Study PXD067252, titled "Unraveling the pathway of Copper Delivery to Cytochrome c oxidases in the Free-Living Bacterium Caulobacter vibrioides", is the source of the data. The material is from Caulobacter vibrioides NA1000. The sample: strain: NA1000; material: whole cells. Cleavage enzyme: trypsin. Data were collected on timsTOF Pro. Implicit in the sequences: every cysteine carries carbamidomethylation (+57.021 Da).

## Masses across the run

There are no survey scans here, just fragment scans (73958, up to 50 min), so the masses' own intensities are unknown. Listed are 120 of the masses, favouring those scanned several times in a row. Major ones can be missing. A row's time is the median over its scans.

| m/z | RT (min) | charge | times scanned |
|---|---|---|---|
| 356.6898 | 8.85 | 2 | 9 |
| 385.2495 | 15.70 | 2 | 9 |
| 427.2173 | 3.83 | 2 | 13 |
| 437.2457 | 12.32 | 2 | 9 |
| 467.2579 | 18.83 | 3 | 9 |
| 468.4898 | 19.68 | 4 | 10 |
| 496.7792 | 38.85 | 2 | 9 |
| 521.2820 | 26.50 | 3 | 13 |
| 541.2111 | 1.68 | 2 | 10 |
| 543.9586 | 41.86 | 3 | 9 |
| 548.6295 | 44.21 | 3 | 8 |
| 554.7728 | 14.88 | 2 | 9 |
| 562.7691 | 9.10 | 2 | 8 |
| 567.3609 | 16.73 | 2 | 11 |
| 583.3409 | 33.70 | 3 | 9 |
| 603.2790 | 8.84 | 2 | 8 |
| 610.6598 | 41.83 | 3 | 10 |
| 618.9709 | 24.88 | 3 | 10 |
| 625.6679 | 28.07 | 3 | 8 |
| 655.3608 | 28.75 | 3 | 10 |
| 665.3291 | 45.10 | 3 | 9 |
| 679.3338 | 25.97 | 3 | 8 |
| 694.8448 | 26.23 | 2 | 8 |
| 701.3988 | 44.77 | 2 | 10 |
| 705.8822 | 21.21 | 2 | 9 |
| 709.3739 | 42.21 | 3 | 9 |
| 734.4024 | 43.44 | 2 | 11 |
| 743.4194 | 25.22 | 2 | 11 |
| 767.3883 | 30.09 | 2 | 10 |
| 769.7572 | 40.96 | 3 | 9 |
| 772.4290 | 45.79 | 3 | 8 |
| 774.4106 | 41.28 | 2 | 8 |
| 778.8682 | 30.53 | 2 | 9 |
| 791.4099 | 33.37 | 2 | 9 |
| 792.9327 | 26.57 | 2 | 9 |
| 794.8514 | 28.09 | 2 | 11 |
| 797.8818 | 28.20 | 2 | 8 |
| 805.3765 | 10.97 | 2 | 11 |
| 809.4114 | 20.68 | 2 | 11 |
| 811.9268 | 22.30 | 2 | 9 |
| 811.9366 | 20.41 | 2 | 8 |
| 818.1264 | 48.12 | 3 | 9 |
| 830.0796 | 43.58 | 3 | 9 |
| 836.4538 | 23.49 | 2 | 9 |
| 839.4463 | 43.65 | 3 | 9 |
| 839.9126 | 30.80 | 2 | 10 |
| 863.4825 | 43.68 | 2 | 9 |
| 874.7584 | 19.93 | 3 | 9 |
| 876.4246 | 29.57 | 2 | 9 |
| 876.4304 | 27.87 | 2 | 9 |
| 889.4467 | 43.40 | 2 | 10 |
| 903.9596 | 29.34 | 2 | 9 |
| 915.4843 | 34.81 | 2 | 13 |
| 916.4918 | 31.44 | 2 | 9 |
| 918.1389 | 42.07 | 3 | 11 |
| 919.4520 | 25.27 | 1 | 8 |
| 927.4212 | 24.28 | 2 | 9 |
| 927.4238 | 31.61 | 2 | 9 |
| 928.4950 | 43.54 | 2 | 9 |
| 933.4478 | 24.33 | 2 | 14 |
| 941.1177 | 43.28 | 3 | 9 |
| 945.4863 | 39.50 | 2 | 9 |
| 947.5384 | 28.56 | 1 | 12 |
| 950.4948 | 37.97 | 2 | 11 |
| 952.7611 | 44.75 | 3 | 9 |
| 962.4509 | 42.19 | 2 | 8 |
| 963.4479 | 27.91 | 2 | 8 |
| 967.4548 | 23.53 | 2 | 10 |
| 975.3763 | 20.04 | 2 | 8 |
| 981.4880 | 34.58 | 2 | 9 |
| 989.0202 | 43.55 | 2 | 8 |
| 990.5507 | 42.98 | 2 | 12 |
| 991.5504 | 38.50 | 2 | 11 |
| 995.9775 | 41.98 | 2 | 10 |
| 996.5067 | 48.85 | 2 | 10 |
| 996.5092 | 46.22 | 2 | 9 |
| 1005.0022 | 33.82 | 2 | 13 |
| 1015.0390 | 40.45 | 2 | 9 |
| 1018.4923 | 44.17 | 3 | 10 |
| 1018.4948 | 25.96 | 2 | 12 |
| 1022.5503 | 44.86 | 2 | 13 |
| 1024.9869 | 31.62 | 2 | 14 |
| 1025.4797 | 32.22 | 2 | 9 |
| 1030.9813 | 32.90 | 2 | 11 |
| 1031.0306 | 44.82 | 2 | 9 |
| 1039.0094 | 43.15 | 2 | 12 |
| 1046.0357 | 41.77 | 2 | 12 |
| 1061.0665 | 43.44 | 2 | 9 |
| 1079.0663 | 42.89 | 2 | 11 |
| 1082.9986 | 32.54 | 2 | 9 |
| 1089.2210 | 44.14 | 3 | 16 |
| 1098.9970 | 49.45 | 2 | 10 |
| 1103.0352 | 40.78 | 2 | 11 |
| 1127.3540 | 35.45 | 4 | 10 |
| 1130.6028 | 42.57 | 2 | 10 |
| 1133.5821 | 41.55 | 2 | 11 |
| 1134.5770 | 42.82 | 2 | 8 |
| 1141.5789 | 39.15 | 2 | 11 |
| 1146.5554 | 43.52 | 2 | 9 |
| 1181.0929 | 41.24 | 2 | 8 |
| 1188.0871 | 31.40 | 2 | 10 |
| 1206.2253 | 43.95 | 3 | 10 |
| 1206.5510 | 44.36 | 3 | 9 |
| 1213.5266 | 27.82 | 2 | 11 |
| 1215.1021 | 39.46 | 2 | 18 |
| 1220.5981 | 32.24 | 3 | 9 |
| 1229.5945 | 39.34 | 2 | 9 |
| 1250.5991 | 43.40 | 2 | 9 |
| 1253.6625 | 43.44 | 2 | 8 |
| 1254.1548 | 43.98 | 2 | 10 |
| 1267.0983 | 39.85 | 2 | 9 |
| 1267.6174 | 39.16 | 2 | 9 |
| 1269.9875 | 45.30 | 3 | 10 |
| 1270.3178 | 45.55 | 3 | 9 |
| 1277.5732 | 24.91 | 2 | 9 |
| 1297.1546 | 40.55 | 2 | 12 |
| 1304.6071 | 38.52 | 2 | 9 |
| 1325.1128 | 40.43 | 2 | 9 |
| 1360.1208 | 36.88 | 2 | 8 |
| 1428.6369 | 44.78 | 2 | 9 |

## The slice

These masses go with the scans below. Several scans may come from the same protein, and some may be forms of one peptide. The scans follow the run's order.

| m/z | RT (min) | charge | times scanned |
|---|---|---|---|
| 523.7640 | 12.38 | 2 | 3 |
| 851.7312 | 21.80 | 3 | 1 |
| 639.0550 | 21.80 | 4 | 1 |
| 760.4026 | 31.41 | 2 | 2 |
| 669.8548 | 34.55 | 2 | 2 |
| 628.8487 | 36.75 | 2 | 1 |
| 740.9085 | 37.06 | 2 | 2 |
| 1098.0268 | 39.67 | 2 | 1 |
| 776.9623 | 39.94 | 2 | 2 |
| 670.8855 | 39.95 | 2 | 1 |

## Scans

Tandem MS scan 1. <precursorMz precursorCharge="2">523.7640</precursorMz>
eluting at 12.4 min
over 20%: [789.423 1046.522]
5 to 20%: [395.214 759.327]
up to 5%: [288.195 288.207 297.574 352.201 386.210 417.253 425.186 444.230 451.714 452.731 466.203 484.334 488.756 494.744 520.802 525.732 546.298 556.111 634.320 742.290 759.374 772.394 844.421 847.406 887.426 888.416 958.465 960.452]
Ion assignments: 288.207: y2+ | 386.210: y6-H2O++ | 395.214: y6++ | 417.253: y3+ | 452.731: y7++ | 546.298: y4+ | 742.290: b7-NH3+ | 759.327: b7+ | 772.394: y6-NH3+ | 789.423: y6+ | 887.426: y7-NH3+ | 958.465: y8-NH3+
First choice: AADSREELR
Posterior probability: 0.99
From: Oligosaccharide translocase/flippase (CCNA_00467, A0A0H3C5Y2)

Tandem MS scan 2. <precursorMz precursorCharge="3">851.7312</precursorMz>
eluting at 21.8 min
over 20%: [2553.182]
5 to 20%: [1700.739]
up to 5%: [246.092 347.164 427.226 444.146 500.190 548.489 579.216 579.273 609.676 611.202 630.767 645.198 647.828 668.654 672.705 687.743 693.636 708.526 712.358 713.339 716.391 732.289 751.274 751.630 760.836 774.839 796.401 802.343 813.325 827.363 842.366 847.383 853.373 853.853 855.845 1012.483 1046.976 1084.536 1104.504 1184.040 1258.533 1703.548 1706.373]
Ion assignments: 427.226: y8++ | 647.828: y12++ | 712.358: y13++ | 716.391: y7+ | 842.366: b15-NH3++ | 847.383: b7+ | 1046.976: y19-NH3++ | 1084.536: y10+ | 1184.040: y21++ | 1700.739: b15+ | 2553.182: p+
First choice: SVEQSCRPGEEPLCAHSNAPTVK
Posterior probability: 0.90
From: DUF2975 domain-containing protein (CCNA_03380, A0A0H3CBG0)

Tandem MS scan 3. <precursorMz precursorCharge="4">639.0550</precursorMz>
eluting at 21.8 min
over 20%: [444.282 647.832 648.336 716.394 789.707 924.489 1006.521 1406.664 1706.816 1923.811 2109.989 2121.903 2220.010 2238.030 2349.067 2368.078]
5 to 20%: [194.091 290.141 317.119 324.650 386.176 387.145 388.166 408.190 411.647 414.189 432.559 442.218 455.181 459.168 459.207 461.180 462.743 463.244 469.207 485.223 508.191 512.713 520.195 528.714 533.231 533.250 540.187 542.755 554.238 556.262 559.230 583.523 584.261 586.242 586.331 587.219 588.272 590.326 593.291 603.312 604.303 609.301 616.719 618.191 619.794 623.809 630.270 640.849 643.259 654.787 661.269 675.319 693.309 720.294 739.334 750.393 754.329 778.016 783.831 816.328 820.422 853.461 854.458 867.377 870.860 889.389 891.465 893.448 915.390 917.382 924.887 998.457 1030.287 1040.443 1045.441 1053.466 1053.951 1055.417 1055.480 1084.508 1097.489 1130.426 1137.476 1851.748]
Ion assignments: 414.189: internal CRP | 444.282: y4+ | 462.743: y9++ | 542.755: y10++ | 630.270: b11++ | 647.832: y12++ | 648.336: y12++ 13C | 716.394: y7+ | 789.707: y21+++ | 853.461: y8+ | 924.489: y9+ | 1055.480: y19++ | 1084.508: y10+ | 1406.664: y13-NH3+ | 1706.816: y16+ | 2109.989: y19+ | 2220.010: y20-H2O+ | 2238.030: y20+ | 2349.067: y21-H2O+
First choice: SVEQSCRPGEEPLCAHSNAPTVK
Posterior probability: 0.90
From: DUF2975 domain-containing protein (CCNA_03380, A0A0H3CBG0)

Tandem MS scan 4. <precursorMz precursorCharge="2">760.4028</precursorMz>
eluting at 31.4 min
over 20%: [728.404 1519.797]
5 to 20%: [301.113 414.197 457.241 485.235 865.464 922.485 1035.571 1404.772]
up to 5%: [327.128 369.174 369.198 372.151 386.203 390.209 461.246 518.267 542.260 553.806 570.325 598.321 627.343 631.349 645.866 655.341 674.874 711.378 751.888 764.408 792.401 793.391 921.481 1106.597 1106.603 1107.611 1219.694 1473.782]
Ion assignments: 301.113: b3+ | 386.203: a4+ | 414.197: b4+ | 457.241: a5+ | 485.235: b5+ | 553.806: y10++ | 570.325: a6+ | 598.321: b6+ | 751.888: p-NH3++ | 922.485: y8+ | 1035.571: y9+ | 1106.603: y10+ | 1107.611: y10+ 13C | 1219.694: y11+ | 1519.797: p+
First choice: NADLALYRAKGDGR
Posterior probability: 0.90
From: PAS family GGDEF/EAL protein (CCNA_00777, A0A0H3C695)

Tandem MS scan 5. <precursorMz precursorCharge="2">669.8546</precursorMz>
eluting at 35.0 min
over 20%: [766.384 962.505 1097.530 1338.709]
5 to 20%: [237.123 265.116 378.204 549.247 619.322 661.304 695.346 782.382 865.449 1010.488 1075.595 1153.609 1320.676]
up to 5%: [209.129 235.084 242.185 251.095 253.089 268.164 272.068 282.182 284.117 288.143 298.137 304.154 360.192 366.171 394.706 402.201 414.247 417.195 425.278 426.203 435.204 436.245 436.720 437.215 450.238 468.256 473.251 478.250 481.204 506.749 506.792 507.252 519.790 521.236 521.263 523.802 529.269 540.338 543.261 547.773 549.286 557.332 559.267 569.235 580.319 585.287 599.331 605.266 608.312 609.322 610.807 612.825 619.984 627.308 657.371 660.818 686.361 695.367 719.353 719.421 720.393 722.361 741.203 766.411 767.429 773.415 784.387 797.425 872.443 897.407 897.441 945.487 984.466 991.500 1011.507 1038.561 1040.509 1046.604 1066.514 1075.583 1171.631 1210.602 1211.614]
Ion assignments: 242.185: b2+ | 417.195: y3-H2O+ | 425.278: b4-NH3+ | 435.204: y3+ | 557.332: b5+ | 619.322: y5+ | 720.393: b6+ | 773.415: b7-H2O+ | 782.382: y6+ | 897.407: y7+ | 1010.488: y8+ | 1097.530: y9+ | 1210.602: y10+ | 1211.614: y10+ 13C | 1338.709: p+
First choice: KISLDYAIMER
Posterior probability: 0.90
From: mannose-1-phosphate guanylyltransferase (CCNA_03733, A0A0H3CDV9)
Apparently also in the isolation window: TYLPVASNTAFR (2+), giving 265.116: b2+ | 378.204: b3+ | 608.312: y5+ | 695.346: y6+ | 766.384: y7+ | 865.449: y8+ | 962.505: y9+ | 1075.583: y10+

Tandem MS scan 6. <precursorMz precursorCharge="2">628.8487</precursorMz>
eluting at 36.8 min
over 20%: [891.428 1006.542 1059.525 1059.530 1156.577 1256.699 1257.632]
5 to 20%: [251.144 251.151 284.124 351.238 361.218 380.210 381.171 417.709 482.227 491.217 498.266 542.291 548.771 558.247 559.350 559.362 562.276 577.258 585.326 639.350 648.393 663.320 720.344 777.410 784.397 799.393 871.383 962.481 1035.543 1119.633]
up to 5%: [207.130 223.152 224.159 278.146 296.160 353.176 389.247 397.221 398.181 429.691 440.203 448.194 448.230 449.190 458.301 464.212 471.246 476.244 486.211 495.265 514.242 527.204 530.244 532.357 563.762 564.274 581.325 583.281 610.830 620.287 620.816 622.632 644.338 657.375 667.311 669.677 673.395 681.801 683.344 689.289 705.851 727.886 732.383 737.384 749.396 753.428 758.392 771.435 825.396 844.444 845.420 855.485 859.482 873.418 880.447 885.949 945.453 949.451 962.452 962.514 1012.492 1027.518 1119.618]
Ion assignments: 223.152: a2+ | 251.151: b2+ | 380.210: b3-H2O+ | 458.301: y4+ | 495.265: y8-NH3++ | 559.350: y5+ | 673.395: y6+ | 799.393: b6+ | 859.482: y7+ | 880.447: b7-H2O+ | 1006.542: y8+ | 1119.633: y9+
First choice: HIFWNTVLAR
Posterior probability: 0.99
From: Oligosaccharide translocase/flippase (CCNA_00467, A0A0H3C5Y2)

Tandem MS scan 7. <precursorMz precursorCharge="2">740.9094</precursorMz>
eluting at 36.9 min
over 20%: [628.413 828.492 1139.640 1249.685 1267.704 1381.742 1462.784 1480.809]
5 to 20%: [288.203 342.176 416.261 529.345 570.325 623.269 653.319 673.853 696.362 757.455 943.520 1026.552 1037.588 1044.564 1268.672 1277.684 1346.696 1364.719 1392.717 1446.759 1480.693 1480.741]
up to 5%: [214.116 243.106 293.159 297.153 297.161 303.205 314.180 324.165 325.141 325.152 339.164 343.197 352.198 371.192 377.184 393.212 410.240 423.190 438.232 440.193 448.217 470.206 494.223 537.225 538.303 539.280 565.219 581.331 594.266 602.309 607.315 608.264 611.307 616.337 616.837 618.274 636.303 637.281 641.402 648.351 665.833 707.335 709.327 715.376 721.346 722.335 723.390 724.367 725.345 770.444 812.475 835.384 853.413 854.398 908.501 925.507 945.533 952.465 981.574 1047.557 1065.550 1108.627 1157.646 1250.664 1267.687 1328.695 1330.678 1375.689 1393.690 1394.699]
Ion assignments: 214.116: b2+ | 288.203: y2+ | 314.180: a3+ | 324.165: b3-H2O+ | 325.152: b3-NH3+ | 342.176: b3+ | 416.261: y3+ | 438.232: b4-NH3+ | 529.345: y4+ | 538.303: b5+ | 570.325: y10++ | 628.413: y5+ | 636.303: b6-NH3+ | 653.319: b6+ | 696.362: a7+ | 707.335: b7-NH3+ | 724.367: b7+ | 757.455: y6+ | 828.492: y7+ | 835.384: b8-H2O+ | 853.413: b8+ | 925.507: y8-H2O+ | 943.520: y8+ | 952.465: b9+ | 1026.552: y9+ | 1047.557: b10-H2O+ | 1065.550: b10+ | 1139.640: y10+ | 1249.685: y11-H2O+ | 1250.664: y11-NH3+ | 1267.704: y11+ | 1364.719: y12-NH3+ | 1381.742: y12+ | 1480.809: p+
First choice: VNQLT[-18.0106]DAEVLQIR
Posterior probability: 0.80
Close rivals: something unlisted (confidence 0.20)
From: Small ribosomal subunit protein uS13 (rpsM, B8H4F6), if the peptide is right

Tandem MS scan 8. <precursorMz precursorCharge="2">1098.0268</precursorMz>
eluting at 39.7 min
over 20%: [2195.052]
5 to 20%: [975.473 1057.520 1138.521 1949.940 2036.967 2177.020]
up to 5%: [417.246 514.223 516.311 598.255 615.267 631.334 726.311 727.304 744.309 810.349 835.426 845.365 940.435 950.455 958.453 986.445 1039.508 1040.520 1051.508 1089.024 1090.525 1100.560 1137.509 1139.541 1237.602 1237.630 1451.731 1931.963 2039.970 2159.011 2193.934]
Ion assignments: 417.246: y3+ | 514.223: b6+ | 516.311: y4+ | 598.255: b7-NH3+ | 615.267: b7+ | 631.334: y5+ | 726.311: b8-H2O+ | 727.304: b8-NH3+ | 744.309: b8+ | 835.426: y7+ | 845.365: b9+ | 940.435: b10-H2O+ | 950.455: y8+ | 958.453: b10+ | 975.473: y18++ | 1039.508: b11-H2O+ | 1040.520: b11-H2O+ 13C | 1051.508: y9+ | 1057.520: b11+ | 1089.024: p-H2O++ | 1138.521: y10+ | 1237.602: y11+ | 1451.731: y13+ | 1931.963: y18-H2O+ | 1949.940: y18+ | 2036.967: y19+
First choice: SASPNGTETLVSTDGFDVELR
Posterior probability: 0.99
From: mannose-1-phosphate guanylyltransferase (CCNA_03733, A0A0H3CDV9)

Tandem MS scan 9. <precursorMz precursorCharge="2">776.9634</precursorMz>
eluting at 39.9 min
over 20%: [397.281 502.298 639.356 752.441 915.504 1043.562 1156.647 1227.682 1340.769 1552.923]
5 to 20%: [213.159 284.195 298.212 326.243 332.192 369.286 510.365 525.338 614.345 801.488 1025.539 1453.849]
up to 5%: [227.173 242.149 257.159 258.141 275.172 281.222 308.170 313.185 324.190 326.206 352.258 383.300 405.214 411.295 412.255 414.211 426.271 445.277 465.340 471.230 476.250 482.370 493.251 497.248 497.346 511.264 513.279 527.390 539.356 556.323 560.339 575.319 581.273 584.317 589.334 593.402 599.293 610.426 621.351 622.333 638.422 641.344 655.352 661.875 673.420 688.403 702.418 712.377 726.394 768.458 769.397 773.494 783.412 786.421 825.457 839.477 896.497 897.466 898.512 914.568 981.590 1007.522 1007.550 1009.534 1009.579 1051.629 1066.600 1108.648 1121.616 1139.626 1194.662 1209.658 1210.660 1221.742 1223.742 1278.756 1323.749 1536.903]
Ion assignments: 213.159: b2+ | 227.173: internal LI | 242.149: internal LQ | 257.159: y2-H2O+ | 258.141: y2-NH3+ | 275.172: y2+ | 298.212: internal LIA | 308.170: internal IHG | 313.185: internal ALQ | 326.243: b3+ | 332.192: y3+ | 369.286: a4+ | 397.281: b4+ | 405.214: internal LQY | 411.295: internal LIAL | 414.211: internal YIH | 426.271: internal IALQ | 445.277: y4+ | 476.250: internal ALQY | 482.370: a5+ | 502.298: y5+ | 510.365: b5+ | 610.426: a6+ | 614.345: y11++ | 622.333: y6-NH3+ | 638.422: b6+ | 639.356: y6+ | 752.441: y7+ | 773.494: a7+ | 801.488: b7+ | 914.568: b8+ | 915.504: y8+ | 1043.562: y9+ | 1051.629: b9+ | 1108.648: b10+ | 1139.626: y10-NH3+ | 1156.647: y10+ | 1210.660: y11-NH3+ | 1221.742: b11+ | 1227.682: y11+ | 1278.756: b12+ | 1323.749: y12-NH3+ | 1340.769: y12+ | 1453.849: y13+ | 1552.923: p+
First choice: VLIALQYIHGIGQK
Posterior probability: 0.99
From: Small ribosomal subunit protein uS13 (rpsM, B8H4F6)

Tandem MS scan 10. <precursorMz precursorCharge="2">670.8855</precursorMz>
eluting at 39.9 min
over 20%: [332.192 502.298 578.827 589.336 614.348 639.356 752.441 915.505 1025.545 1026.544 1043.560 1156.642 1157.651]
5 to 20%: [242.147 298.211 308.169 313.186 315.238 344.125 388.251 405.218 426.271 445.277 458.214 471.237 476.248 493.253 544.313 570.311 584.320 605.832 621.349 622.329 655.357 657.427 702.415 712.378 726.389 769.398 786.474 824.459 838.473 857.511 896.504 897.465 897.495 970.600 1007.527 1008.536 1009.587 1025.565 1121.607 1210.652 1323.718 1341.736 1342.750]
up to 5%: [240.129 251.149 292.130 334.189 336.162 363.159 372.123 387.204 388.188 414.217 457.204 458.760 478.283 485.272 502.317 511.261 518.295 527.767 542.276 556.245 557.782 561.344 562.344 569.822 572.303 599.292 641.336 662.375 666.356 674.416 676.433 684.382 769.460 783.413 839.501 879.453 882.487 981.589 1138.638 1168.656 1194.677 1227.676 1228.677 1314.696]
Relative to scan 9, this peptide measures about 212.16 Da lighter. Shared peaks include scan 9's y5+, y6+, y7+, y8+, y9+, y10+, y11+ and y11++. Moved by the same mass: that scan's b5+ to 298.211 (b3+ here), b6+ to 426.271 (b4+ here), b7+ to 589.336 (b5+ here), b8+ to 702.415 (b6+ here), b10+ to 896.504 (b8+ here).
Ion assignments: 251.149: internal IH | 292.130: internal QY | 298.211: b3+ | 308.169: internal IHG | 313.186: internal ALQ | 332.192: y3+ | 414.217: internal YIH | 426.271: b4+ | 445.277: y4+ | 471.237: internal YIHG | 476.248: internal ALQY | 485.272: y5-NH3+ | 502.298: y5+ | 518.295: internal LQYI | 542.276: internal QYIH | 561.344: a5+ | 570.311: y10-NH3++ | 572.303: b5-NH3+ | 578.827: y10++ | 589.336: b5+ | 605.832: y11-NH3++ | 614.348: y11++ | 622.329: y6-NH3+ | 639.356: y6+ | 662.375: p-NH3++ | 702.415: b6+ | 752.441: y7+ | 896.504: b8+ | 915.505: y8+ | 981.589: a9+ | 1009.587: b9+ | 1026.544: y9-NH3+ | 1043.560: y9+ | 1156.642: y10+ | 1194.677: b11+ | 1210.652: y11-NH3+ | 1227.676: y11+ | 1228.677: y11+ 13C
First choice: IALQYIHGIGQK
Posterior probability: 0.99
From: Small ribosomal subunit protein uS13 (rpsM, B8H4F6)

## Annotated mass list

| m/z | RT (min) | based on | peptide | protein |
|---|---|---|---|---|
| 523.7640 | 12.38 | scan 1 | AADSREELR | Oligosaccharide translocase/flippase (A0A0H3C5Y2) |
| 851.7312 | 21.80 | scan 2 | SVEQSCRPGEEPLCAHSNAPTVK | DUF2975 domain-containing protein (A0A0H3CBG0) |
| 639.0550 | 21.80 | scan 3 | SVEQSCRPGEEPLCAHSNAPTVK | DUF2975 domain-containing protein (A0A0H3CBG0) |
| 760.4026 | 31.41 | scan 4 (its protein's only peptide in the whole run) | NADLALYRAKGDGR | PAS family GGDEF/EAL protein (A0A0H3C695) (rests on one peptide) |
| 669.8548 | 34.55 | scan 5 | KISLDYAIMER | mannose-1-phosphate guanylyltransferase (A0A0H3CDV9) |
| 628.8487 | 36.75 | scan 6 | HIFWNTVLAR | Oligosaccharide translocase/flippase (A0A0H3C5Y2) |
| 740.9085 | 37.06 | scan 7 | VNQLT[-18.0106]DAEVLQIR (uncertain) | rpsM, if the peptide is right |
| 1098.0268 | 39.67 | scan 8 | SASPNGTETLVSTDGFDVELR | mannose-1-phosphate guanylyltransferase (A0A0H3CDV9) |
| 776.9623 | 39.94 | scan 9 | VLIALQYIHGIGQK | rpsM |
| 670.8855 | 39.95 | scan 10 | IALQYIHGIGQK | rpsM |

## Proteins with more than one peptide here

- Scans 1 and 6: 2 peptides of Oligosaccharide translocase/flippase (CCNA_00467, A0A0H3C5Y2). These scans cover residues 70-88 of its 423 residues.
- Scans 5 and 8: 2 peptides of mannose-1-phosphate guanylyltransferase (CCNA_03733, A0A0H3CDV9). These scans cover residues 246-256 and 359-379 of its 436 residues.
- Scans 9 and 10: 2 peptides of Small ribosomal subunit protein uS13 (rpsM, B8H4F6). These scans cover residues 15-28 of its 122 residues. Scan 7 may belong here too.